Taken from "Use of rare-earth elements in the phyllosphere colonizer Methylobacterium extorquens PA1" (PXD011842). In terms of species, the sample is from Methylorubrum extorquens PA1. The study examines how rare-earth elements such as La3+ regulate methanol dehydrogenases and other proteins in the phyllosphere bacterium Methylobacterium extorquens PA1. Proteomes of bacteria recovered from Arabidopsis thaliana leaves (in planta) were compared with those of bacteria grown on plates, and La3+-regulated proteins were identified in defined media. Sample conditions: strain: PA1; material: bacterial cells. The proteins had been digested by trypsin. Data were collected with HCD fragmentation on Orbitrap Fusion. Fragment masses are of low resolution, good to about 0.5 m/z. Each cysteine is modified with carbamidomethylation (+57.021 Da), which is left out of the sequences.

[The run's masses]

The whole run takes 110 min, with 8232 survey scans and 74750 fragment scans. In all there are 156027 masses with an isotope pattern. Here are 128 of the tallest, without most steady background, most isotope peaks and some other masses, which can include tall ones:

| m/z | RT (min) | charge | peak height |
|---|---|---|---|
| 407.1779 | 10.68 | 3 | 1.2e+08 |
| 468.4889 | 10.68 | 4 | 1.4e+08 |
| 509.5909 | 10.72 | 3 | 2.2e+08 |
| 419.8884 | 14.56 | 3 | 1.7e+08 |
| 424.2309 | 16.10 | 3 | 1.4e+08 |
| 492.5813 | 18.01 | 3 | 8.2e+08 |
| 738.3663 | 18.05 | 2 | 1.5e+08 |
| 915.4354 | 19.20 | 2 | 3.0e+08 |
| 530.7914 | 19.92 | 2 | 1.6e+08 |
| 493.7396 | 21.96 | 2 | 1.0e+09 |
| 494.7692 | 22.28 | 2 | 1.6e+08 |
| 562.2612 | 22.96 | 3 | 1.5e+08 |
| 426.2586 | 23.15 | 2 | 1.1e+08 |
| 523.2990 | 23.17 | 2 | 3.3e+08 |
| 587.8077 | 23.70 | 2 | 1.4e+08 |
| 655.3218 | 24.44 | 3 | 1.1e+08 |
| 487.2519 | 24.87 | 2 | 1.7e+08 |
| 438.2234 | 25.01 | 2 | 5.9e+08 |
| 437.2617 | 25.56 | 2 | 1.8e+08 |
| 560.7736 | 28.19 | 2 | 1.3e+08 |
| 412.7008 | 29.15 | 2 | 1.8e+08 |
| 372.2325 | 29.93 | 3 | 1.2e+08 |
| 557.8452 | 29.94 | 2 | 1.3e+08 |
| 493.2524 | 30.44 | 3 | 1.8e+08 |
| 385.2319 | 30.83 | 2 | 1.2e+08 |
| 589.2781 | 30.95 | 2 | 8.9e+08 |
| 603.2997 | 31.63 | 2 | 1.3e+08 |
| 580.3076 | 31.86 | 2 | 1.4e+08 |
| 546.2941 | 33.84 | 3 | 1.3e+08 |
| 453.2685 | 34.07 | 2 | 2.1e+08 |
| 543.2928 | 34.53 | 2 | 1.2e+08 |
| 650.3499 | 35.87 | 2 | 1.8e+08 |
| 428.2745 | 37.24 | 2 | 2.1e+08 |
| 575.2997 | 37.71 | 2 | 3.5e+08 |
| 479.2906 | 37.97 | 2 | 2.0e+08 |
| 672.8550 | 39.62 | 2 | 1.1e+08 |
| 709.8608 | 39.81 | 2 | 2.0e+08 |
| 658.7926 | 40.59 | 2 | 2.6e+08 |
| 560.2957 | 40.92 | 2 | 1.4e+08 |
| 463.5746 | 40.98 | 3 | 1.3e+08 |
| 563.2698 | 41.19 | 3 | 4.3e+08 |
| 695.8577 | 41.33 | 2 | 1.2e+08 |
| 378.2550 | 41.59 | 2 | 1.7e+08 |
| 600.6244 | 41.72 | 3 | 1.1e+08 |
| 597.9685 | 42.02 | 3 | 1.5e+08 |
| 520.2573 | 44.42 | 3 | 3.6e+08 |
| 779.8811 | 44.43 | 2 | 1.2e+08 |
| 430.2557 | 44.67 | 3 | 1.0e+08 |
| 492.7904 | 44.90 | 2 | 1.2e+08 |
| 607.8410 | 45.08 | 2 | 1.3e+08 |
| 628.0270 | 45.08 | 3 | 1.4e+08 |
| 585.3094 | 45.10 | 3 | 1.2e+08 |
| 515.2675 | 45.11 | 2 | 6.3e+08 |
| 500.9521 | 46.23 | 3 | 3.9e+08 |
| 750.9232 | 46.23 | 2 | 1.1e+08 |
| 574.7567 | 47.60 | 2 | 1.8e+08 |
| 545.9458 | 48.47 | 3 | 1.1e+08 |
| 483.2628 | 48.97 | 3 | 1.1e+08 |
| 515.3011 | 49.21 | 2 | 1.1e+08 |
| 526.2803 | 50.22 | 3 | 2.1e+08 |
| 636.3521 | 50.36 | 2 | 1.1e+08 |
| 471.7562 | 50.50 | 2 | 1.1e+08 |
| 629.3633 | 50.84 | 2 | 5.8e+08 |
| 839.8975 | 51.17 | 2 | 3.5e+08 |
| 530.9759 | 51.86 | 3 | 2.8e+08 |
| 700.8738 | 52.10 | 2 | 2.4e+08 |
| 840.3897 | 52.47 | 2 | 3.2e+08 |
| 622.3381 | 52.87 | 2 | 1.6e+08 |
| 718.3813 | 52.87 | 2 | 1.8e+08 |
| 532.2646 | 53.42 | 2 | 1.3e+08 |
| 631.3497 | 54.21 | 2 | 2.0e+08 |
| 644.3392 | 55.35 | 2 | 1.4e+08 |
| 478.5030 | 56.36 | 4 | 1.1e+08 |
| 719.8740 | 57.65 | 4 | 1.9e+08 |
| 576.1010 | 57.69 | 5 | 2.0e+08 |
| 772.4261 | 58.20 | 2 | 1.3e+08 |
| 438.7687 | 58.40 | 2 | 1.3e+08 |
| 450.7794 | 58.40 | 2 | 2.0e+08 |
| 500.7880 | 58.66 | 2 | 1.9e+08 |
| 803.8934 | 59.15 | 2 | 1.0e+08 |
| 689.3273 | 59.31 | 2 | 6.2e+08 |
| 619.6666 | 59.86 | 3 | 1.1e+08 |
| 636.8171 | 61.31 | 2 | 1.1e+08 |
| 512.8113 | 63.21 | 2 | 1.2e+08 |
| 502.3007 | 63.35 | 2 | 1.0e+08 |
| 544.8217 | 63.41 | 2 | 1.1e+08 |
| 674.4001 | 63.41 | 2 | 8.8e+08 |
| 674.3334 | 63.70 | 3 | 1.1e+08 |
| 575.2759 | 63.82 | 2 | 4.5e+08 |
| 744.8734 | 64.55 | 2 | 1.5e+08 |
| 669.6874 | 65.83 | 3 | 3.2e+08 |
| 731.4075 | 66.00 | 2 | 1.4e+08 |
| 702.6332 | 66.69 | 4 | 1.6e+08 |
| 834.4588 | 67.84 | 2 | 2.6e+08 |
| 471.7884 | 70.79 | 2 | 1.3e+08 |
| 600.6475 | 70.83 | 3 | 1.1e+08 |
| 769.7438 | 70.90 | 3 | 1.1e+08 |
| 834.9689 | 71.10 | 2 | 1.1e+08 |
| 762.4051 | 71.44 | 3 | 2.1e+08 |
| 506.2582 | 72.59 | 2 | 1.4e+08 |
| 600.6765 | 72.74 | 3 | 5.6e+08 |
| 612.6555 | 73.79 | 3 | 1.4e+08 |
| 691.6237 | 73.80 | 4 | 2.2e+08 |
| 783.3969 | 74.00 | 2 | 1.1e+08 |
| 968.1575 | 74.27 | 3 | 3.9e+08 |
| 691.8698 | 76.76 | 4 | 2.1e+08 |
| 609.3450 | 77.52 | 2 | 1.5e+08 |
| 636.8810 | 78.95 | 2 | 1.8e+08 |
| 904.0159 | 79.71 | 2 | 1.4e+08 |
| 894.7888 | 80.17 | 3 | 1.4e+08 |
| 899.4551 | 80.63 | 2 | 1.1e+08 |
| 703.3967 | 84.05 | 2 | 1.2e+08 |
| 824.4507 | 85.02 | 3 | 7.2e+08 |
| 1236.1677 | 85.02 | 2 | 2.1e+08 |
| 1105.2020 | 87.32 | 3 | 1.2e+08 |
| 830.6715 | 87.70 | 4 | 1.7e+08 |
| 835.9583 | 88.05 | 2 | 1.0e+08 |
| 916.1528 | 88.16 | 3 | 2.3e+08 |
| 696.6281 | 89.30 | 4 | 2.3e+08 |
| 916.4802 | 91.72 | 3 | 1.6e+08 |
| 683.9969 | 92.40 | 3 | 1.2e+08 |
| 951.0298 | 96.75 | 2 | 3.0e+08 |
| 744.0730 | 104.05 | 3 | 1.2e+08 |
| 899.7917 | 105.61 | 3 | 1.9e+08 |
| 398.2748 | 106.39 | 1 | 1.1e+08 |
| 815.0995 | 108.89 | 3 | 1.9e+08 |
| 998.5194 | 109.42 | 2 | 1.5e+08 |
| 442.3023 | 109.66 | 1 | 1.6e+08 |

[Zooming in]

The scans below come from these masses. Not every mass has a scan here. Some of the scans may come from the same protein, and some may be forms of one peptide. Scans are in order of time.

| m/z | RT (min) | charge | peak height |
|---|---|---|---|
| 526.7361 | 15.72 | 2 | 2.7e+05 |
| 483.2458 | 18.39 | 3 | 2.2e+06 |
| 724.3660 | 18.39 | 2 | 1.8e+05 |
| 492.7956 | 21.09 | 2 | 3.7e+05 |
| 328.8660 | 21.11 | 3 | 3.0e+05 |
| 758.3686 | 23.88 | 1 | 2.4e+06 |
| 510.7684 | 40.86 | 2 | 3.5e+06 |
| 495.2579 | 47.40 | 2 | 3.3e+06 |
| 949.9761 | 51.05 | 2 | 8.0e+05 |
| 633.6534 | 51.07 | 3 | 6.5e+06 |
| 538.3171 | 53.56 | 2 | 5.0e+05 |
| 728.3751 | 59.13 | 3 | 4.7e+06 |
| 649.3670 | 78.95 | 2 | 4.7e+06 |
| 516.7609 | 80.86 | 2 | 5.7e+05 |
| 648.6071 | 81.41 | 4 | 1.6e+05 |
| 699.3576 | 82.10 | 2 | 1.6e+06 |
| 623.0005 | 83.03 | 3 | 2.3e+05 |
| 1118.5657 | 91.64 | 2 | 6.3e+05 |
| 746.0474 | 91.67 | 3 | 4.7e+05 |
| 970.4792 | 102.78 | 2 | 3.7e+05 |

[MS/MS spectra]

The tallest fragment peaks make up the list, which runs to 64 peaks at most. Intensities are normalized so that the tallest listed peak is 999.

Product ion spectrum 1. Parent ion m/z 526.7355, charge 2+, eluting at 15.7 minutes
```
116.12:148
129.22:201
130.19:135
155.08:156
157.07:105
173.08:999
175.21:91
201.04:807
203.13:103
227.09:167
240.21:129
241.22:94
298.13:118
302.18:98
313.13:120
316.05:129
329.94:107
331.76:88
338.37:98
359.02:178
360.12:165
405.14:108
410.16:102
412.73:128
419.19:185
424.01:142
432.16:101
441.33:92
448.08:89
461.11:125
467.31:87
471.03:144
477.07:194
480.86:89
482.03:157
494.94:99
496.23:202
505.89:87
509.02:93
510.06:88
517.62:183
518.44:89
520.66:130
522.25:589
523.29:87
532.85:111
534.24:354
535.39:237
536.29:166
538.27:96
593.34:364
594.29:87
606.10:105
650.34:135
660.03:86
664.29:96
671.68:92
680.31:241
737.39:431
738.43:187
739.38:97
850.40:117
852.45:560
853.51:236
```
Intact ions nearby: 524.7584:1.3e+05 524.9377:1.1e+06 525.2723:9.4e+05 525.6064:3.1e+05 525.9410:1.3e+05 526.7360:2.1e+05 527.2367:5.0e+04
Match: AEDGSAYRSP
How sure: 99%
From: MBL fold metallo-hydrolase (BK022_08955, A0A1S1P725, Methylorubrum extorquens)
Ions assigned:
```
116.12:148 y1
129.22:201 unknown
130.19:135 unknown
155.08:156 unknown
157.07:105 unknown
173.08:999 a2
175.21:91 unknown
201.04:807 b2
203.13:103 y2
227.09:167 unknown
240.21:129 unknown
241.22:94 unknown
298.13:118 b3-H2O
302.18:98 unknown
313.13:120 unknown
316.05:129 b3
329.94:107 unknown
331.76:88 unknown
338.37:98 unknown
359.02:178 unknown
360.12:165 unknown
405.14:108 unknown
410.16:102 unknown
412.73:128 unknown
419.19:185 unknown
424.01:142 unknown
432.16:101 unknown
441.33:92 unknown
448.08:89 unknown
461.11:125 unknown
467.31:87 unknown
471.03:144 unknown
477.07:194 unknown
480.86:89 unknown
482.03:157 unknown
494.94:99 unknown
496.23:202 unknown
505.89:87 unknown
509.02:93 unknown
510.06:88 unknown
517.62:183 unknown
518.44:89 unknown
520.66:130 unknown
522.25:589 y4
523.29:87 y4 isotope
532.85:111 unknown
534.24:354 unknown
535.39:237 unknown
536.29:166 unknown
538.27:96 unknown
593.34:364 y5
594.29:87 y5 isotope
606.10:105 unknown
650.34:135 unknown
660.03:86 unknown
664.29:96 unknown
671.68:92 unknown
680.31:241 y6
737.39:431 y7
738.43:187 y7 isotope
739.38:97 unknown
850.40:117 b8
852.45:560 y8
853.51:236 y8 isotope
```

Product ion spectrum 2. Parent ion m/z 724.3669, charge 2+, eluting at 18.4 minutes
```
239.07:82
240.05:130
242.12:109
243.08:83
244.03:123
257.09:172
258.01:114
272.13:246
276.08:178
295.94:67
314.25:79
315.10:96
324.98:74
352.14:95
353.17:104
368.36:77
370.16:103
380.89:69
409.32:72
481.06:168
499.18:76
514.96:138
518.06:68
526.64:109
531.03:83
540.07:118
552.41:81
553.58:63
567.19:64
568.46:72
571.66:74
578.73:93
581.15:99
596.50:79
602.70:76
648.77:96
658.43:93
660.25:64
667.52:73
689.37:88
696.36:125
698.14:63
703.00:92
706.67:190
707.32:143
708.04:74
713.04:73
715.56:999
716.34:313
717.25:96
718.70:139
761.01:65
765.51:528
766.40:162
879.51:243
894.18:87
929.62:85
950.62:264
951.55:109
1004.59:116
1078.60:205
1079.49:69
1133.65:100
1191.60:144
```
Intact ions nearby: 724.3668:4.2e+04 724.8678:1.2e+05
Match: QQIQANPQMHPR
How sure: 99%
From: Coenzyme PQQ synthesis protein B (pqqB, A9W3R2, Methylorubrum extorquens)
Ions assigned:
```
239.07:82 b2-H2O
240.05:130 b2-NH3
242.12:109 unknown
243.08:83 unknown
244.03:123 unknown
257.09:172 b2
258.01:114 unknown
272.13:246 y2
276.08:178 unknown
295.94:67 unknown
314.25:79 unknown
315.10:96 unknown
324.98:74 unknown
352.14:95 b3-H2O
353.17:104 b3-NH3
368.36:77 unknown
370.16:103 b3
380.89:69 unknown
409.32:72 y3
481.06:168 unknown
499.18:76 unknown
514.96:138 unknown
518.06:68 unknown
526.64:109 unknown
531.03:83 unknown
540.07:118 y9++ or y4
552.41:81 b5-NH3
553.58:63 unknown
567.19:64 unknown
568.46:72 unknown
571.66:74 unknown
578.73:93 unknown
581.15:99 unknown
596.50:79 y10++
602.70:76 unknown
648.77:96 unknown
658.43:93 unknown
660.25:64 unknown
667.52:73 unknown
689.37:88 unknown
696.36:125 unknown
698.14:63 unknown
703.00:92 unknown
706.67:190 unknown
707.32:143 unknown
708.04:74 unknown
713.04:73 unknown
715.56:999 p-H2O++
716.34:313 unknown
717.25:96 unknown
718.70:139 unknown
761.01:65 unknown
765.51:528 y6
766.40:162 y6 isotope
879.51:243 y7
894.18:87 unknown
929.62:85 unknown
950.62:264 y8
951.55:109 y8 isotope
1004.59:116 unknown
1078.60:205 y9
1079.49:69 y9 isotope
1133.65:100 unknown
1191.60:144 y10
```

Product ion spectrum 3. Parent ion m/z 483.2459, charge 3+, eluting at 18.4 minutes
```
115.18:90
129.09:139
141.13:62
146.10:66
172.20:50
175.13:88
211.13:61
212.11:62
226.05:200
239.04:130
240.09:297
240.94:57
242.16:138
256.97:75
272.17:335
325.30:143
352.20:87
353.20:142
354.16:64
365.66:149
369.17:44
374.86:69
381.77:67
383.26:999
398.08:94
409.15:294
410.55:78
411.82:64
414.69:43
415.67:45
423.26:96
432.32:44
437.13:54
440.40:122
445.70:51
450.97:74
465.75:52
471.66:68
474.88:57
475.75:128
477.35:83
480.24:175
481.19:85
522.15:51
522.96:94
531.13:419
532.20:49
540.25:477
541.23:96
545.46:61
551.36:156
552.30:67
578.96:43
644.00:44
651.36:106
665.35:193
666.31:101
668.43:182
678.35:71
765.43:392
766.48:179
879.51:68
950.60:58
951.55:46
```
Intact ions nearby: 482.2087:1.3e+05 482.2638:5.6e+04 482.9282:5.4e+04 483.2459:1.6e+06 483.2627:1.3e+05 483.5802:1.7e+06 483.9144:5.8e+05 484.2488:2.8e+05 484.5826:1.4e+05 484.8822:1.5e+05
The same neutral mass as scan 2, at another charge and at about the same time. Recurring here: that scan's y2, y3, y6, y7 and y8.
Match: QQIQANPQMHPR
How sure: 99%
From: Coenzyme PQQ synthesis protein B (pqqB, A9W3R2, Methylorubrum extorquens)
Ions assigned:
```
115.18:90 unknown
129.09:139 b2++
141.13:62 unknown
146.10:66 unknown
172.20:50 unknown
175.13:88 y1
211.13:61 unknown
212.11:62 unknown
226.05:200 unknown
239.04:130 b2-H2O
240.09:297 b2-NH3
240.94:57 unknown
242.16:138 unknown
256.97:75 unknown
272.17:335 y2
325.30:143 unknown
352.20:87 b3-H2O
353.20:142 b3-NH3
354.16:64 unknown
365.66:149 unknown
369.17:44 unknown
374.86:69 unknown
381.77:67 b7-H2O++
383.26:999 y6++
398.08:94 y10+++
409.15:294 y3
410.55:78 unknown
411.82:64 unknown
414.69:43 unknown
415.67:45 unknown
423.26:96 unknown
432.32:44 unknown
437.13:54 unknown
440.40:122 y7++
445.70:51 b8-H2O++
450.97:74 unknown
465.75:52 unknown
471.66:68 unknown
474.88:57 unknown
475.75:128 y8++
477.35:83 p-H2O+++
480.24:175 b4-H2O
481.19:85 unknown
522.15:51 unknown
522.96:94 unknown
531.13:419 unknown
532.20:49 unknown
540.25:477 y4
541.23:96 y4 isotope
545.46:61 unknown
551.36:156 b5-H2O
552.30:67 unknown
578.96:43 unknown
644.00:44 unknown
651.36:106 y5-NH3 or y11-H2O++
665.35:193 b6-H2O
666.31:101 b6-H2O isotope
668.43:182 y5
678.35:71 unknown
765.43:392 y6
766.48:179 y6 isotope
879.51:68 y7
950.60:58 y8
951.55:46 unknown
```

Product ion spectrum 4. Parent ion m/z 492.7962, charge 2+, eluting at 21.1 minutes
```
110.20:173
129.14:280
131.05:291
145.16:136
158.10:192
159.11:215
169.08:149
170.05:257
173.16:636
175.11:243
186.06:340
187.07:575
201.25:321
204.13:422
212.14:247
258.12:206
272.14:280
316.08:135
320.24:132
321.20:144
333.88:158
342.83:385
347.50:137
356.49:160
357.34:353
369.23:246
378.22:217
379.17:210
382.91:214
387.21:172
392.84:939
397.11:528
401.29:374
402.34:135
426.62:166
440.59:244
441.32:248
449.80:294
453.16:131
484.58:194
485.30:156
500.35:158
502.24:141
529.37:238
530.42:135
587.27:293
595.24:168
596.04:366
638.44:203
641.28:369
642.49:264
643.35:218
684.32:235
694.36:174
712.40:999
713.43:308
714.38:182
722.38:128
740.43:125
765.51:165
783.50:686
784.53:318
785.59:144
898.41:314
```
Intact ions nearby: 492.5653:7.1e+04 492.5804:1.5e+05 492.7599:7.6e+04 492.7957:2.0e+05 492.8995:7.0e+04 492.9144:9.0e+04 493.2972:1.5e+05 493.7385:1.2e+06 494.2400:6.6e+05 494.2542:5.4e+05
Match: SLAALKPER
How sure: 98%
From: MBL fold metallo-hydrolase (BK022_08955, A0A1S1P725, Methylorubrum extorquens)
Ions assigned:
```
110.20:173 unknown
129.14:280 unknown
131.05:291 unknown
145.16:136 unknown
158.10:192 y1-NH3
159.11:215 unknown
169.08:149 unknown
170.05:257 unknown
173.16:636 a2
175.11:243 y1
186.06:340 unknown
187.07:575 unknown
201.25:321 b2
204.13:422 unknown
212.14:247 unknown
258.12:206 unknown
272.14:280 b3
316.08:135 unknown
320.24:132 unknown
321.20:144 unknown
333.88:158 unknown
342.83:385 unknown
347.50:137 unknown
356.49:160 unknown
357.34:353 y6++
369.23:246 unknown
378.22:217 unknown
379.17:210 unknown
382.91:214 unknown
387.21:172 unknown
392.84:939 y7++
397.11:528 unknown
401.29:374 y3
402.34:135 y3 isotope
426.62:166 unknown
440.59:244 unknown
441.32:248 unknown
449.80:294 unknown
453.16:131 unknown
484.58:194 unknown
485.30:156 unknown
500.35:158 unknown
502.24:141 unknown
529.37:238 y4
530.42:135 unknown
587.27:293 unknown
595.24:168 unknown
596.04:366 unknown
638.44:203 unknown
641.28:369 unknown
642.49:264 unknown
643.35:218 unknown
684.32:235 unknown
694.36:174 unknown
712.40:999 unknown
713.43:308 unknown
714.38:182 unknown
722.38:128 unknown
740.43:125 unknown
765.51:165 unknown
783.50:686 unknown
784.53:318 y7
785.59:144 y7 isotope
898.41:314 unknown
```

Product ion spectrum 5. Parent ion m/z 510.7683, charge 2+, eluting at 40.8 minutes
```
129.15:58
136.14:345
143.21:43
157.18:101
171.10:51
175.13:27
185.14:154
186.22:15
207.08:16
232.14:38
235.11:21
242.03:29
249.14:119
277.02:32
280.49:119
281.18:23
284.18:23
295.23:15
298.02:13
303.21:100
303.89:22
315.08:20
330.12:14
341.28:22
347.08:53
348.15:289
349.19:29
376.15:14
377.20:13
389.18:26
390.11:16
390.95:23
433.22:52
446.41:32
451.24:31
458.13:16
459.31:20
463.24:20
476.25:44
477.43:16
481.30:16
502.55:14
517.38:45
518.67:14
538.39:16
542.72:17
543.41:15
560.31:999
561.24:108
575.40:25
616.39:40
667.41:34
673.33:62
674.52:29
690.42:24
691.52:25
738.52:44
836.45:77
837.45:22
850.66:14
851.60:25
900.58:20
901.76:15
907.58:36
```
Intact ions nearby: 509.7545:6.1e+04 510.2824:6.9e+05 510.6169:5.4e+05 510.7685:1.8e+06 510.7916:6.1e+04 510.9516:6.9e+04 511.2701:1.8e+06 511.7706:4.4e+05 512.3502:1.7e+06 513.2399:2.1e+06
Match: LAYIPGCAR
How sure: 99%
From: Coenzyme PQQ synthesis protein B (pqqB, A9W3R2, Methylorubrum extorquens)
Ions assigned:
```
129.15:58 unknown
136.14:345 Y immonium
143.21:43 unknown
157.18:101 a2 or y1-H2O
171.10:51 unknown
175.13:27 y1
185.14:154 b2
186.22:15 unknown
207.08:16 unknown
232.14:38 y4++
235.11:21 unknown
242.03:29 unknown
249.14:119 unknown
277.02:32 unknown
280.49:119 y5++
281.18:23 unknown
284.18:23 unknown
295.23:15 unknown
298.02:13 unknown
303.21:100 unknown
303.89:22 unknown
315.08:20 unknown
330.12:14 unknown
341.28:22 unknown
347.08:53 unknown
348.15:289 b3
349.19:29 unknown
376.15:14 unknown
377.20:13 unknown
389.18:26 y3-NH3
390.11:16 unknown
390.95:23 unknown
433.22:52 unknown
446.41:32 unknown
451.24:31 unknown
458.13:16 unknown
459.31:20 unknown
463.24:20 unknown
476.25:44 unknown
477.43:16 unknown
481.30:16 unknown
502.55:14 unknown
517.38:45 unknown
518.67:14 unknown
538.39:16 unknown
542.72:17 unknown
543.41:15 unknown
560.31:999 y5
561.24:108 y5 isotope
575.40:25 unknown
616.39:40 unknown
667.41:34 unknown
673.33:62 y6
674.52:29 y6 isotope
690.42:24 unknown
691.52:25 unknown
738.52:44 unknown
836.45:77 y7
837.45:22 y7 isotope
850.66:14 unknown
851.60:25 unknown
900.58:20 unknown
901.76:15 unknown
907.58:36 y8
```

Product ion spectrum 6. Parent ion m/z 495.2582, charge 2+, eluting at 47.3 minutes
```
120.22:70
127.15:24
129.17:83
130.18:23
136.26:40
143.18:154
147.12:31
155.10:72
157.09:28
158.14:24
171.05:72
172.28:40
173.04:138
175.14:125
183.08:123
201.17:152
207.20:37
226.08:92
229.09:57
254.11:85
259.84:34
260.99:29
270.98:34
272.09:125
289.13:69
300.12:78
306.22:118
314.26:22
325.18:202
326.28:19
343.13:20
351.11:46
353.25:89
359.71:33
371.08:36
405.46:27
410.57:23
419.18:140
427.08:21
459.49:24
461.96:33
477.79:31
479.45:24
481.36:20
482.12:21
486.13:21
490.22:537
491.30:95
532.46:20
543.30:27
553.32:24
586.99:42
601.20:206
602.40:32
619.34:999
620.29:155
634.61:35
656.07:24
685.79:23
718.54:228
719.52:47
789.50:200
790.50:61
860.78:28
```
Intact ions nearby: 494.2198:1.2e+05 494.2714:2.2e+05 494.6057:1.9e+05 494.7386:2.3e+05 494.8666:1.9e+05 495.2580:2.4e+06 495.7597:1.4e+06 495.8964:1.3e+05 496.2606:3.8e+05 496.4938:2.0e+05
Match: EAAVEALMR
How sure: 99%
From: Putative transcriptional regulator, TetR family (KEC54_21235, A0A1P8QQF8, Methylorubrum extorquens)
Ions assigned:
```
120.22:70 unknown
127.15:24 unknown
129.17:83 unknown
130.18:23 unknown
136.26:40 unknown
143.18:154 unknown
147.12:31 unknown
155.10:72 unknown
157.09:28 y1-H2O
158.14:24 unknown
171.05:72 unknown
172.28:40 unknown
173.04:138 a2
175.14:125 y1
183.08:123 b2-H2O
201.17:152 b2
207.20:37 unknown
226.08:92 unknown
229.09:57 unknown
254.11:85 b3-H2O
259.84:34 unknown
260.99:29 unknown
270.98:34 unknown
272.09:125 b3
289.13:69 y2-NH3
300.12:78 unknown
306.22:118 y2
314.26:22 unknown
325.18:202 unknown
326.28:19 unknown
343.13:20 unknown
351.11:46 unknown
353.25:89 b4-H2O
359.71:33 unknown
371.08:36 b4
405.46:27 unknown
410.57:23 unknown
419.18:140 y3
427.08:21 unknown
459.49:24 unknown
461.96:33 unknown
477.79:31 unknown
479.45:24 unknown
481.36:20 unknown
482.12:21 unknown
486.13:21 unknown
490.22:537 y4
491.30:95 y4 isotope
532.46:20 unknown
543.30:27 unknown
553.32:24 b6-H2O
586.99:42 unknown
601.20:206 unknown
602.40:32 unknown
619.34:999 y5
620.29:155 y5 isotope
634.61:35 unknown
656.07:24 unknown
685.79:23 unknown
718.54:228 y6
719.52:47 y6 isotope
789.50:200 y7
790.50:61 y7 isotope
860.78:28 unknown
```

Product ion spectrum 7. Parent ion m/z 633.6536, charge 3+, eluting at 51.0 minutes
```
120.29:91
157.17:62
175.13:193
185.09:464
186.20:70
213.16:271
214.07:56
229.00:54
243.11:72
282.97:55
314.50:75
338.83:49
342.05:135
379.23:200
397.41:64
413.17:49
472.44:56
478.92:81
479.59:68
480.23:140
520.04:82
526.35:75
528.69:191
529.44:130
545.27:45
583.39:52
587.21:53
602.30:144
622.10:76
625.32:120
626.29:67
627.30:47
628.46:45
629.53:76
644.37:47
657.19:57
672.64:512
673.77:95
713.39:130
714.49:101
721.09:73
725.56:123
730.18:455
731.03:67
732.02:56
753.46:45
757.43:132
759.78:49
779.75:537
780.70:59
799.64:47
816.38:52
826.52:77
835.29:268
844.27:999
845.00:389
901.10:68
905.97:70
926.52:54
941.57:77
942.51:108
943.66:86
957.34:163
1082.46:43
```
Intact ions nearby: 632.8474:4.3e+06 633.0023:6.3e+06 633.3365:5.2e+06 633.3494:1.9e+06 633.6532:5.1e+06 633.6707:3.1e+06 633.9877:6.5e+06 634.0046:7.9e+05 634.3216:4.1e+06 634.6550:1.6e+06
Match: VLEVDTADLADEPARER
How sure: 99%
From: Putative transcriptional regulator, TetR family (KEC54_21235, A0A1P8QQF8, Methylorubrum extorquens)
Ions assigned:
```
120.29:91 unknown
157.17:62 y1-H2O
175.13:193 y1
185.09:464 a2
186.20:70 unknown
213.16:271 b2
214.07:56 unknown
229.00:54 unknown
243.11:72 unknown
282.97:55 unknown
314.50:75 unknown
338.83:49 unknown
342.05:135 unknown
379.23:200 y6++
397.41:64 unknown
413.17:49 unknown
472.44:56 y8++
478.92:81 b9++
479.59:68 unknown
480.23:140 unknown
520.04:82 y14+++ or y9-H2O++
526.35:75 unknown
528.69:191 y9++
529.44:130 unknown
545.27:45 unknown
583.39:52 unknown
587.21:53 unknown
602.30:144 unknown
622.10:76 unknown
625.32:120 unknown
626.29:67 unknown
627.30:47 unknown
628.46:45 unknown
629.53:76 unknown
644.37:47 unknown
657.19:57 unknown
672.64:512 y12++
673.77:95 unknown
713.39:130 unknown
714.49:101 unknown
721.09:73 unknown
725.56:123 unknown
730.18:455 y13++
731.03:67 unknown
732.02:56 unknown
753.46:45 unknown
757.43:132 y6
759.78:49 unknown
779.75:537 y14++
780.70:59 unknown
799.64:47 unknown
816.38:52 unknown
826.52:77 unknown
835.29:268 unknown
844.27:999 y15++
845.00:389 unknown
901.10:68 unknown
905.97:70 unknown
926.52:54 unknown
941.57:77 unknown
942.51:108 unknown
943.66:86 unknown
957.34:163 unknown
1082.46:43 unknown
```

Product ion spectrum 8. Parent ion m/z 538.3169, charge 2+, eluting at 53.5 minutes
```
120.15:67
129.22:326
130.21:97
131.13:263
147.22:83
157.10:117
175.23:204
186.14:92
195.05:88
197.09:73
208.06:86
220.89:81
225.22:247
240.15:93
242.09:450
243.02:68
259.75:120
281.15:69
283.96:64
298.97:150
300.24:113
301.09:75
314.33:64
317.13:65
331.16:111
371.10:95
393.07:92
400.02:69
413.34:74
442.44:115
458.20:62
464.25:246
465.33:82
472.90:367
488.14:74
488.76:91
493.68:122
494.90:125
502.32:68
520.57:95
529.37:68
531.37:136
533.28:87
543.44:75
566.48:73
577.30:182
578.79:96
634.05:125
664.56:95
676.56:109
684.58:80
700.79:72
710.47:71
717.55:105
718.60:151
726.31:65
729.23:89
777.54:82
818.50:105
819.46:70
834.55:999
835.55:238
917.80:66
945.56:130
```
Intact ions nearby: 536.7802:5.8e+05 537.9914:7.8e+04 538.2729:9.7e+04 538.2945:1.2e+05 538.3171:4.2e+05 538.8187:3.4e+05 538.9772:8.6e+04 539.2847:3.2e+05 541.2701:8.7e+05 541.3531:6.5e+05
Match: LQGTVIAFAR
How sure: 99%
From: Putative transcriptional regulator, TetR family (KEC54_21235, A0A1P8QQF8, Methylorubrum extorquens)
Ions assigned:
```
120.15:67 F immonium
129.22:326 unknown
130.21:97 unknown
131.13:263 unknown
147.22:83 unknown
157.10:117 y1-H2O
175.23:204 y1
186.14:92 unknown
195.05:88 unknown
197.09:73 unknown
208.06:86 unknown
220.89:81 unknown
225.22:247 b2-NH3
240.15:93 unknown
242.09:450 b2
243.02:68 unknown
259.75:120 unknown
281.15:69 b3-H2O
283.96:64 unknown
298.97:150 b3
300.24:113 unknown
301.09:75 unknown
314.33:64 unknown
317.13:65 unknown
331.16:111 unknown
371.10:95 unknown
393.07:92 y3
400.02:69 b4
413.34:74 unknown
442.44:115 unknown
458.20:62 unknown
464.25:246 y4
465.33:82 y4 isotope
472.90:367 y9-H2O++
488.14:74 unknown
488.76:91 unknown
493.68:122 unknown
494.90:125 unknown
502.32:68 unknown
520.57:95 unknown
529.37:68 p-H2O++
531.37:136 unknown
533.28:87 unknown
543.44:75 unknown
566.48:73 unknown
577.30:182 y5
578.79:96 unknown
634.05:125 unknown
664.56:95 unknown
676.56:109 y6
684.58:80 unknown
700.79:72 unknown
710.47:71 unknown
717.55:105 unknown
718.60:151 unknown
726.31:65 unknown
729.23:89 unknown
777.54:82 y7
818.50:105 unknown
819.46:70 unknown
834.55:999 y8
835.55:238 y8 isotope
917.80:66 unknown
945.56:130 y9-NH3
```

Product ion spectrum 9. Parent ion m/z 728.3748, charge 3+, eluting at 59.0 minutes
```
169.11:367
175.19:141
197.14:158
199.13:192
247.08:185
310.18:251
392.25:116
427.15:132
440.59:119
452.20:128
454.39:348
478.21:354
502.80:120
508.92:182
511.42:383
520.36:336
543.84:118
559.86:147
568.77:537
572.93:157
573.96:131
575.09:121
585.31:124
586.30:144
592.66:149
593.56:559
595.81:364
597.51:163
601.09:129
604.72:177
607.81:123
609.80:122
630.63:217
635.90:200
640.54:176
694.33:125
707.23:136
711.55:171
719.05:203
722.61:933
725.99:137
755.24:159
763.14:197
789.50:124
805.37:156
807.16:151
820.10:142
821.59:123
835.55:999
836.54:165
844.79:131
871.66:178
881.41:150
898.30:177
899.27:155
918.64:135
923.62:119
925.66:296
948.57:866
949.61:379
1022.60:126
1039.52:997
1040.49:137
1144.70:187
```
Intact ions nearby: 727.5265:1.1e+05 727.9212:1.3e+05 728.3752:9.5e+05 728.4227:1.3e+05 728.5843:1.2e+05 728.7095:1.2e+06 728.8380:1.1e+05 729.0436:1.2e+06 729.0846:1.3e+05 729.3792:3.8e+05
Match: VFVHINNTNPVLIEDSSER
How sure: 99%
From: Coenzyme PQQ synthesis protein B (pqqB, A9W3R2, Methylorubrum extorquens)
Ions assigned:
```
169.11:367 unknown
175.19:141 y1
197.14:158 unknown
199.13:192 unknown
247.08:185 b2
310.18:251 unknown
392.25:116 unknown
427.15:132 unknown
440.59:119 unknown
452.20:128 unknown
454.39:348 unknown
478.21:354 y4
502.80:120 unknown
508.92:182 unknown
511.42:383 b9-H2O++
520.36:336 b9++
543.84:118 unknown
559.86:147 unknown
568.77:537 b10++
572.93:157 y10++
573.96:131 unknown
575.09:121 unknown
585.31:124 unknown
586.30:144 unknown
592.66:149 unknown
593.56:559 y5
595.81:364 unknown
597.51:163 unknown
601.09:129 unknown
604.72:177 unknown
607.81:123 unknown
609.80:122 unknown
630.63:217 unknown
635.90:200 unknown
640.54:176 unknown
694.33:125 unknown
707.23:136 unknown
711.55:171 unknown
719.05:203 unknown
722.61:933 unknown
725.99:137 unknown
755.24:159 unknown
763.14:197 unknown
789.50:124 unknown
805.37:156 unknown
807.16:151 unknown
820.10:142 unknown
821.59:123 unknown
835.55:999 y7
836.54:165 y7 isotope
844.79:131 b15-H2O++
871.66:178 unknown
881.41:150 unknown
898.30:177 unknown
899.27:155 unknown
918.64:135 unknown
923.62:119 unknown
925.66:296 b8
948.57:866 y8
949.61:379 y8 isotope
1022.60:126 unknown
1039.52:997 b9
1040.49:137 b9 isotope
1144.70:187 y10
```

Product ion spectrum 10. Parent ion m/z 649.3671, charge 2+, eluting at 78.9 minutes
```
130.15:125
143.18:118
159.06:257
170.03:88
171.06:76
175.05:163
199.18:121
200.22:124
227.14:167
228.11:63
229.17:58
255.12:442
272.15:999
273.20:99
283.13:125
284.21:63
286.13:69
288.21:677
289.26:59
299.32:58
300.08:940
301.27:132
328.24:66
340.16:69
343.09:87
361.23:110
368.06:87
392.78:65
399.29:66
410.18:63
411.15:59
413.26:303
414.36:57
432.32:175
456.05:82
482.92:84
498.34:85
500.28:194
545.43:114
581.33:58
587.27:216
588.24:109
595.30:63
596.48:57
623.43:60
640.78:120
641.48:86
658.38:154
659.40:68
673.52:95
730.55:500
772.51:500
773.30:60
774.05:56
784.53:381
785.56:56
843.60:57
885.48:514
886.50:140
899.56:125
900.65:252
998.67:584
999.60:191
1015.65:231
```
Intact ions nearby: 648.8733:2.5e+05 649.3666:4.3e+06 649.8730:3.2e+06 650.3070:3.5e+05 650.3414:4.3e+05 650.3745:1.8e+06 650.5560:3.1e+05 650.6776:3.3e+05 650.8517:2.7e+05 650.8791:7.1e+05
Match: WLLLNASPDIR
How sure: 99%
From: Coenzyme PQQ synthesis protein B (pqqB, A9W3R2, Methylorubrum extorquens)
Ions assigned:
```
130.15:125 unknown
143.18:118 unknown
159.06:257 unknown
170.03:88 unknown
171.06:76 unknown
175.05:163 y1
199.18:121 unknown
200.22:124 unknown
227.14:167 unknown
228.11:63 unknown
229.17:58 unknown
255.12:442 unknown
272.15:999 a2
273.20:99 unknown
283.13:125 b2-NH3
284.21:63 unknown
286.13:69 unknown
288.21:677 y2
289.26:59 unknown
299.32:58 unknown
300.08:940 b2
301.27:132 unknown
328.24:66 unknown
340.16:69 unknown
343.09:87 unknown
361.23:110 unknown
368.06:87 unknown
392.78:65 unknown
399.29:66 unknown
410.18:63 unknown
411.15:59 unknown
413.26:303 b3
414.36:57 b3 isotope
432.32:175 unknown
456.05:82 unknown
482.92:84 unknown
498.34:85 a4
500.28:194 y4
545.43:114 unknown
581.33:58 unknown
587.27:216 y5
588.24:109 y5 isotope
595.30:63 unknown
596.48:57 unknown
623.43:60 b5-NH3
640.78:120 unknown
641.48:86 unknown
658.38:154 y6
659.40:68 y6 isotope
673.52:95 unknown
730.55:500 unknown
772.51:500 y7
773.30:60 unknown
774.05:56 unknown
784.53:381 unknown
785.56:56 unknown
843.60:57 unknown
885.48:514 y8
886.50:140 y8 isotope
899.56:125 unknown
900.65:252 unknown
998.67:584 y9
999.60:191 y9 isotope
1015.65:231 unknown
```

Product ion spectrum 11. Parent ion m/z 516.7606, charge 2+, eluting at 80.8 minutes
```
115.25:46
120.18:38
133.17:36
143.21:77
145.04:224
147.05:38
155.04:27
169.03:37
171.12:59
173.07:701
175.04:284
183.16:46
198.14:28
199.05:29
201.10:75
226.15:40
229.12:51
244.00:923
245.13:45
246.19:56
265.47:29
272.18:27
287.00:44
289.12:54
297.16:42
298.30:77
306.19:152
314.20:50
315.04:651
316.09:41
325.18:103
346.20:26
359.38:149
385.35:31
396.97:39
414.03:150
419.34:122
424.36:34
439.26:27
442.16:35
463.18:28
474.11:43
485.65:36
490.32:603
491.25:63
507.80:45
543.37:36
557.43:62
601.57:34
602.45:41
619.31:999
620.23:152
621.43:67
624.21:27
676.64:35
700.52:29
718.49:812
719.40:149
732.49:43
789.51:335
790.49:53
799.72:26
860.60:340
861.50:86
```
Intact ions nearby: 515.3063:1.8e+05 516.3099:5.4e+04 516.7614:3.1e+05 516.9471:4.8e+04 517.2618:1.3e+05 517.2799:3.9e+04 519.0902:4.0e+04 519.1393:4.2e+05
Relative to scan 6, this peptide measures about 43.00 Da heavier. The peaks in common include that scan's y1, y2, y3, y4, y5, y6 and y7. Shifted by that mass: that scan's b2 to 244.00, b3 to 315.04, b4 to 414.03.
Match: [Carbamyl]-EAAVEALMR
How sure: 90%
From: Putative transcriptional regulator, TetR family (KEC54_21235, A0A1P8QQF8, Methylorubrum extorquens)
Ions assigned:
```
115.25:46 unknown
120.18:38 unknown
133.17:36 unknown
143.21:77 unknown
145.04:224 a1
147.05:38 unknown
155.04:27 unknown
169.03:37 unknown
171.12:59 unknown
173.07:701 b1
175.04:284 y1
183.16:46 unknown
198.14:28 unknown
199.05:29 unknown
201.10:75 unknown
226.15:40 b2-H2O
229.12:51 unknown
244.00:923 b2
245.13:45 unknown
246.19:56 unknown
265.47:29 unknown
272.18:27 unknown
287.00:44 unknown
289.12:54 y2-NH3
297.16:42 b3-H2O
298.30:77 unknown
306.19:152 y2
314.20:50 unknown
315.04:651 b3
316.09:41 unknown
325.18:103 unknown
346.20:26 unknown
359.38:149 unknown
385.35:31 unknown
396.97:39 unknown
414.03:150 b4
419.34:122 y3
424.36:34 unknown
439.26:27 unknown
442.16:35 unknown
463.18:28 unknown
474.11:43 unknown
485.65:36 unknown
490.32:603 y4
491.25:63 y4 isotope
507.80:45 unknown
543.37:36 b5
557.43:62 unknown
601.57:34 unknown
602.45:41 unknown
619.31:999 y5
620.23:152 y5 isotope
621.43:67 unknown
624.21:27 unknown
676.64:35 unknown
700.52:29 unknown
718.49:812 y6
719.40:149 y6 isotope
732.49:43 unknown
789.51:335 y7
790.49:53 y7 isotope
799.72:26 unknown
860.60:340 y8
861.50:86 y8 isotope
```

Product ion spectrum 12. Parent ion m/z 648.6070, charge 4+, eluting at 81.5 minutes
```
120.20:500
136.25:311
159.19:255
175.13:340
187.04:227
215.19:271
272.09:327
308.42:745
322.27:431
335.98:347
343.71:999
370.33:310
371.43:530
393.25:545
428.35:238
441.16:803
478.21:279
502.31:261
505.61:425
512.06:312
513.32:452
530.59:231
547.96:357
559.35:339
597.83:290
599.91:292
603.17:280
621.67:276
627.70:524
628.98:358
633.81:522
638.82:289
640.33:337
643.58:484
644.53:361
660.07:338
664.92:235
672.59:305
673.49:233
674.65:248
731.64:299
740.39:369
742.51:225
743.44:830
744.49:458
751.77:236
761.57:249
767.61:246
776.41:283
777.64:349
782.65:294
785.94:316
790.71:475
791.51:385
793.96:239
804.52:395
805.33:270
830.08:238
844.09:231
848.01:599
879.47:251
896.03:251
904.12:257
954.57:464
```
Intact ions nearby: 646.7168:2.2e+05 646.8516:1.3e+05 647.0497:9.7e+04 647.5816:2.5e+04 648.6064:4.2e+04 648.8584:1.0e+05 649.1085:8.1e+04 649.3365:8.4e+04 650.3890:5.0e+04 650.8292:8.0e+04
Match: [Carbamyl]-HSPIHAVLLTNGDVDHVAGLLTLR
How sure: 75%
Other contenders: another sequence or form (25%)
From: Coenzyme PQQ synthesis protein B (pqqB, A9W3R2, Methylorubrum extorquens), if the peptide is right
Ions assigned:
```
120.20:500 unknown
136.25:311 unknown
159.19:255 unknown
175.13:340 y1
187.04:227 unknown
215.19:271 unknown
272.09:327 unknown
308.42:745 b5++ or y5++
322.27:431 unknown
335.98:347 unknown
343.71:999 b6++
370.33:310 unknown
371.43:530 unknown
393.25:545 b7++
428.35:238 unknown
441.16:803 unknown
478.21:279 b4
502.31:261 y4
505.61:425 unknown
512.06:312 unknown
513.32:452 unknown
530.59:231 unknown
547.96:357 unknown
559.35:339 unknown
597.83:290 unknown
599.91:292 unknown
603.17:280 y17+++
621.67:276 unknown
627.70:524 unknown
628.98:358 unknown
633.81:522 unknown
638.82:289 unknown
640.33:337 unknown
643.58:484 unknown
644.53:361 unknown
660.07:338 y19+++ or b19+++
664.92:235 unknown
672.59:305 y6
673.49:233 unknown
674.65:248 unknown
731.64:299 y14-H2O++
740.39:369 y14++
742.51:225 unknown
743.44:830 y7
744.49:458 y7 isotope
751.77:236 unknown
761.57:249 unknown
767.61:246 unknown
776.41:283 unknown
777.64:349 unknown
782.65:294 unknown
785.94:316 unknown
790.71:475 unknown
791.51:385 unknown
793.96:239 unknown
804.52:395 unknown
805.33:270 unknown
830.08:238 unknown
844.09:231 unknown
848.01:599 unknown
879.47:251 unknown
896.03:251 unknown
904.12:257 y17++
954.57:464 unknown
```

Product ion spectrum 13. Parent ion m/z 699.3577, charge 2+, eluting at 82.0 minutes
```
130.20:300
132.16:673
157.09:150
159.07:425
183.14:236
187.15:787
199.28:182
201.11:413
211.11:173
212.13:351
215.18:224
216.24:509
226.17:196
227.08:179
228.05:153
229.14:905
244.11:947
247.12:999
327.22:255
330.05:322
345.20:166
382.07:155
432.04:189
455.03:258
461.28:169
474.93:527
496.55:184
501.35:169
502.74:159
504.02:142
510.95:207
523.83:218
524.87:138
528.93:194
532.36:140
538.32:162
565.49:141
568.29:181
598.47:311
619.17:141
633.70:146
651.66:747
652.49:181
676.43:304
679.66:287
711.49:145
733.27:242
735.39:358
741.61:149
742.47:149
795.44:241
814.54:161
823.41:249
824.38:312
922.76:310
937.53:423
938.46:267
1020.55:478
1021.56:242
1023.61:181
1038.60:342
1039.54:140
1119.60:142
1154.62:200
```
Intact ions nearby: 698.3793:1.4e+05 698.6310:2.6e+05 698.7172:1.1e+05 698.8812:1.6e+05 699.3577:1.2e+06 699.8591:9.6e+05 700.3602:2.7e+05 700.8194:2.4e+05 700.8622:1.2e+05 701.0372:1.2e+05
Match: GWTVAHDGLTLDL
How sure: 98%
From: Coenzyme PQQ synthesis protein B (pqqB, A9W3R2, Methylorubrum extorquens)
Ions assigned:
```
130.20:300 unknown
132.16:673 y1
157.09:150 unknown
159.07:425 W immonium
183.14:236 unknown
187.15:787 unknown
199.28:182 unknown
201.11:413 unknown
211.11:173 unknown
212.13:351 unknown
215.18:224 unknown
216.24:509 a2
226.17:196 b2-H2O
227.08:179 unknown
228.05:153 unknown
229.14:905 unknown
244.11:947 b2
247.12:999 y2
327.22:255 b3-H2O
330.05:322 unknown
345.20:166 b3
382.07:155 unknown
432.04:189 unknown
455.03:258 unknown
461.28:169 y4
474.93:527 unknown
496.55:184 unknown
501.35:169 unknown
502.74:159 unknown
504.02:142 unknown
510.95:207 unknown
523.83:218 unknown
524.87:138 unknown
528.93:194 unknown
532.36:140 unknown
538.32:162 unknown
565.49:141 unknown
568.29:181 unknown
598.47:311 unknown
619.17:141 unknown
633.70:146 unknown
651.66:747 unknown
652.49:181 unknown
676.43:304 unknown
679.66:287 unknown
711.49:145 unknown
733.27:242 unknown
735.39:358 unknown
741.61:149 unknown
742.47:149 unknown
795.44:241 unknown
814.54:161 unknown
823.41:249 unknown
824.38:312 b8
922.76:310 unknown
937.53:423 b9
938.46:267 b9 isotope
1020.55:478 b10-H2O
1021.56:242 b10-H2O isotope
1023.61:181 unknown
1038.60:342 b10
1039.54:140 b10 isotope
1119.60:142 unknown
1154.62:200 y11
```

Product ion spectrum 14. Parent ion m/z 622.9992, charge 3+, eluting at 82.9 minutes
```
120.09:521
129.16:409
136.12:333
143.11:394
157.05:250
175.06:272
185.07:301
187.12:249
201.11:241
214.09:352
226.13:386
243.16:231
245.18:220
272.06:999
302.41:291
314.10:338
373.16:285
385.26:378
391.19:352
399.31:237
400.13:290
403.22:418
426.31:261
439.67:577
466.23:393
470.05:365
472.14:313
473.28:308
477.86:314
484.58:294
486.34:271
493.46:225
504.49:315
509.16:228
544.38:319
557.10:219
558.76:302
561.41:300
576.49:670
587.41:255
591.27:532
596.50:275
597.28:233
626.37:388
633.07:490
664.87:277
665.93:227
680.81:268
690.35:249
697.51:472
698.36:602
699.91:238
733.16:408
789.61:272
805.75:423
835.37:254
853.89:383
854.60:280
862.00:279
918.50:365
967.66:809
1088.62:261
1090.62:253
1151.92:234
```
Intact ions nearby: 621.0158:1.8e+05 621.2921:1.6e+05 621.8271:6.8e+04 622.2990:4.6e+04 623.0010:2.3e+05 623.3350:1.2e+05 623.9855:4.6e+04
Match: GDVLSMLALNGVALNSHR
How sure: 99%
From: Putative transcriptional regulator, TetR family (KEC54_21235, A0A1P8QQF8, Methylorubrum extorquens)
Ions assigned:
```
120.09:521 unknown
129.16:409 unknown
136.12:333 unknown
143.11:394 unknown
157.05:250 y1-H2O or y2++
175.06:272 y1
185.07:301 unknown
187.12:249 unknown
201.11:241 unknown
214.09:352 unknown
226.13:386 unknown
243.16:231 unknown
245.18:220 unknown
272.06:999 b3
302.41:291 b6++
314.10:338 unknown
373.16:285 unknown
385.26:378 b4
391.19:352 unknown
399.31:237 y3
400.13:290 unknown
403.22:418 unknown
426.31:261 unknown
439.67:577 unknown
466.23:393 y13+++
470.05:365 unknown
472.14:313 b5
473.28:308 unknown
477.86:314 unknown
484.58:294 y9++
486.34:271 unknown
493.46:225 unknown
504.49:315 unknown
509.16:228 unknown
544.38:319 unknown
557.10:219 unknown
558.76:302 unknown
561.41:300 unknown
576.49:670 y11++
587.41:255 unknown
591.27:532 unknown
596.50:275 unknown
597.28:233 unknown
626.37:388 y5
633.07:490 y12++
664.87:277 unknown
665.93:227 unknown
680.81:268 unknown
690.35:249 unknown
697.51:472 y6
698.36:602 y13++ or b7-H2O
699.91:238 unknown
733.16:408 unknown
789.61:272 y15-H2O++
805.75:423 unknown
835.37:254 unknown
853.89:383 unknown
854.60:280 unknown
862.00:279 unknown
918.50:365 unknown
967.66:809 y9
1088.62:261 unknown
1090.62:253 unknown
1151.92:234 y11
```

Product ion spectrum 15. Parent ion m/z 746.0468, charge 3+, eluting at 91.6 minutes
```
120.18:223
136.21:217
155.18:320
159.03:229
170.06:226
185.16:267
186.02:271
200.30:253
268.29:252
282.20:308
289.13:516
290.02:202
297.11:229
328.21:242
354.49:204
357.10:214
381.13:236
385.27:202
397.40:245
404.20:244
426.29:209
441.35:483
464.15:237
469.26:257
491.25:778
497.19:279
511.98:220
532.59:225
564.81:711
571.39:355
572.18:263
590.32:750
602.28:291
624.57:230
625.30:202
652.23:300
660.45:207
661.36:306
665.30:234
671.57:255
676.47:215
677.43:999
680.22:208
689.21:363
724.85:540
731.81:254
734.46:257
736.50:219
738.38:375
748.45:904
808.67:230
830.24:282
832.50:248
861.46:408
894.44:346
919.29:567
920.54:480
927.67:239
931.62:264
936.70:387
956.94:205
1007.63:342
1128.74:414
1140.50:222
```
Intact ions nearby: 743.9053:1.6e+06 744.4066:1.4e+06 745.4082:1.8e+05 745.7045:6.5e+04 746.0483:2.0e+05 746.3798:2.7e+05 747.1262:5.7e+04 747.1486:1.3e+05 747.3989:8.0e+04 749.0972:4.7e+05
Match: EGQPFTLYATPGILASVSDNR
How sure: 99%
From: Coenzyme PQQ synthesis protein B (pqqB, A9W3R2, Methylorubrum extorquens)
Ions assigned:
```
120.18:223 F immonium
136.21:217 Y immonium
155.18:320 unknown
159.03:229 unknown
170.06:226 unknown
185.16:267 unknown
186.02:271 unknown
200.30:253 unknown
268.29:252 unknown
282.20:308 unknown
289.13:516 y2
290.02:202 unknown
297.11:229 b3-H2O
328.21:242 unknown
354.49:204 unknown
357.10:214 unknown
381.13:236 unknown
385.27:202 unknown
397.40:245 unknown
404.20:244 y3
426.29:209 unknown
441.35:483 unknown
464.15:237 unknown
469.26:257 unknown
491.25:778 y4
497.19:279 unknown
511.98:220 unknown
532.59:225 unknown
564.81:711 y11++
571.39:355 unknown
572.18:263 unknown
590.32:750 y5
602.28:291 unknown
624.57:230 unknown
625.30:202 unknown
652.23:300 unknown
660.45:207 b6
661.36:306 unknown
665.30:234 unknown
671.57:255 unknown
676.47:215 unknown
677.43:999 y6
680.22:208 unknown
689.21:363 unknown
724.85:540 unknown
731.81:254 unknown
734.46:257 unknown
736.50:219 unknown
738.38:375 unknown
748.45:904 y7
808.67:230 unknown
830.24:282 unknown
832.50:248 unknown
861.46:408 y8
894.44:346 unknown
919.29:567 unknown
920.54:480 unknown
927.67:239 unknown
931.62:264 unknown
936.70:387 b8
956.94:205 unknown
1007.63:342 b9
1128.74:414 y11
1140.50:222 unknown
```

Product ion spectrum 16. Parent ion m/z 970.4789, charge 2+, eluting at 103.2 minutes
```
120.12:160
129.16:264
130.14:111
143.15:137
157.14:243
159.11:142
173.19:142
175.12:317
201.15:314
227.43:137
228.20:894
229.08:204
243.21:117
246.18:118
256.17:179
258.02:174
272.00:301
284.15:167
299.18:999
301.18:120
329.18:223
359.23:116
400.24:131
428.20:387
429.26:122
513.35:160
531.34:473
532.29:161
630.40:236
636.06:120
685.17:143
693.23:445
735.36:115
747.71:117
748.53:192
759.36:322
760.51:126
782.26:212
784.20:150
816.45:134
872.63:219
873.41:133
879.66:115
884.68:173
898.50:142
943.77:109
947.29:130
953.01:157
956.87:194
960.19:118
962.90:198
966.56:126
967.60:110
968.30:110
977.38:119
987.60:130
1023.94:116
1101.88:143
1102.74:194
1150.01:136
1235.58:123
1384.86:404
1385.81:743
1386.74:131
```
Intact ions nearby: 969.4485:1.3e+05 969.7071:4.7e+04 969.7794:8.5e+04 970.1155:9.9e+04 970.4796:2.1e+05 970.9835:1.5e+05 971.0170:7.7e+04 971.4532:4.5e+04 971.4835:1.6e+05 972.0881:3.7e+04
Match: [Carbamyl]-LAAEQPWNDIEVGDIAR
How sure: 90%
From: Putative transcriptional regulator, TetR family (KEC54_21235, A0A1P8QQF8, Methylorubrum extorquens)
Ions assigned:
```
120.12:160 unknown
129.16:264 a1
130.14:111 unknown
143.15:137 unknown
157.14:243 b1
159.11:142 W immonium
173.19:142 unknown
175.12:317 y1
201.15:314 unknown
227.43:137 unknown
228.20:894 b2
229.08:204 unknown
243.21:117 unknown
246.18:118 y2
256.17:179 unknown
258.02:174 unknown
272.00:301 unknown
284.15:167 unknown
299.18:999 b3
301.18:120 unknown
329.18:223 unknown
359.23:116 y3
400.24:131 a4
428.20:387 b4
429.26:122 b4 isotope
513.35:160 y5-H2O
531.34:473 y5
532.29:161 y5 isotope
630.40:236 y6
636.06:120 unknown
685.17:143 unknown
693.23:445 y12++
735.36:115 unknown
747.71:117 unknown
748.53:192 unknown
759.36:322 y7
760.51:126 y7 isotope
782.26:212 unknown
784.20:150 unknown
816.45:134 unknown
872.63:219 y8
873.41:133 unknown
879.66:115 unknown
884.68:173 unknown
898.50:142 unknown
943.77:109 unknown
947.29:130 unknown
953.01:157 unknown
956.87:194 unknown
960.19:118 unknown
962.90:198 unknown
966.56:126 unknown
967.60:110 unknown
968.30:110 unknown
977.38:119 unknown
987.60:130 y9
1023.94:116 unknown
1101.88:143 unknown
1102.74:194 unknown
1150.01:136 unknown
1235.58:123 unknown
1384.86:404 y12
1385.81:743 unknown
1386.74:131 unknown
```

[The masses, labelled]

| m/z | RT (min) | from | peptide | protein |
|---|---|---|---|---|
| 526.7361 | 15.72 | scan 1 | AEDGSAYRSP | MBL fold metallo-hydrolase (A0A1S1P725) |
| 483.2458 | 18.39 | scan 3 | QQIQANPQMHPR | pqqB |
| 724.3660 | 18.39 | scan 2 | QQIQANPQMHPR | pqqB |
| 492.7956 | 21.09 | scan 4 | SLAALKPER | MBL fold metallo-hydrolase (A0A1S1P725) |
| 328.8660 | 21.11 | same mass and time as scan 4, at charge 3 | SLAALKPER | MBL fold metallo-hydrolase (A0A1S1P725) |
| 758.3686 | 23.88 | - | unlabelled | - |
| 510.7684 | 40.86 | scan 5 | LAYIPGCAR | pqqB |
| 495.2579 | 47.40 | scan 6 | EAAVEALMR | Putative transcriptional regulator, TetR family (A0A1P8QQF8) |
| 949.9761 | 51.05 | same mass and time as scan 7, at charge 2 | VLEVDTADLADEPARER | Putative transcriptional regulator, TetR family (A0A1P8QQF8) |
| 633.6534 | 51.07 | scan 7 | VLEVDTADLADEPARER | Putative transcriptional regulator, TetR family (A0A1P8QQF8) |
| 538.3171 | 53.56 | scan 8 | LQGTVIAFAR | Putative transcriptional regulator, TetR family (A0A1P8QQF8) |
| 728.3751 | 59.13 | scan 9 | VFVHINNTNPVLIEDSSER | pqqB |
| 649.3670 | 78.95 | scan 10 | WLLLNASPDIR | pqqB |
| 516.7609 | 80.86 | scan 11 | [Carbamyl]-EAAVEALMR | Putative transcriptional regulator, TetR family (A0A1P8QQF8) |
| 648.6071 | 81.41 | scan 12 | [Carbamyl]-HSPIHAVLLTNGDVDHVAGLLTLR (uncertain) | pqqB, if the peptide is right |
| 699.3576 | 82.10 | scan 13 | GWTVAHDGLTLDL | pqqB |
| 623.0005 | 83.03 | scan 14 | GDVLSMLALNGVALNSHR | Putative transcriptional regulator, TetR family (A0A1P8QQF8) |
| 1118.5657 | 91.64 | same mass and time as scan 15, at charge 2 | EGQPFTLYATPGILASVSDNR | pqqB |
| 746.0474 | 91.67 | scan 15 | EGQPFTLYATPGILASVSDNR | pqqB |
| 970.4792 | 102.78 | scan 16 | [Carbamyl]-LAAEQPWNDIEVGDIAR | Putative transcriptional regulator, TetR family (A0A1P8QQF8) |

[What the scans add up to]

- Scans 1 and 4: 2 peptides of MBL fold metallo-hydrolase (BK022_08955, A0A1S1P725, Methylorubrum extorquens). These scans cover residues 239-247 and 290-299 of its 299 residues.
- Scans 2, 3, 5, 9, 10, 13 and 15: 6 peptides of Coenzyme PQQ synthesis protein B (pqqB, A9W3R2, Methylorubrum extorquens). These scans cover residues 51-73, 102-122, 190-198, 262-280 and 287-299 of its 299 residues. Scan 12 may belong here too.
- Scans 6, 7, 8, 11, 14 and 16: 5 peptides of Putative transcriptional regulator, TetR family (KEC54_21235, A0A1P8QQF8, Methylorubrum extorquens). These scans cover residues 35-60, 91-107, 135-152 and 171-180 of its 257 residues.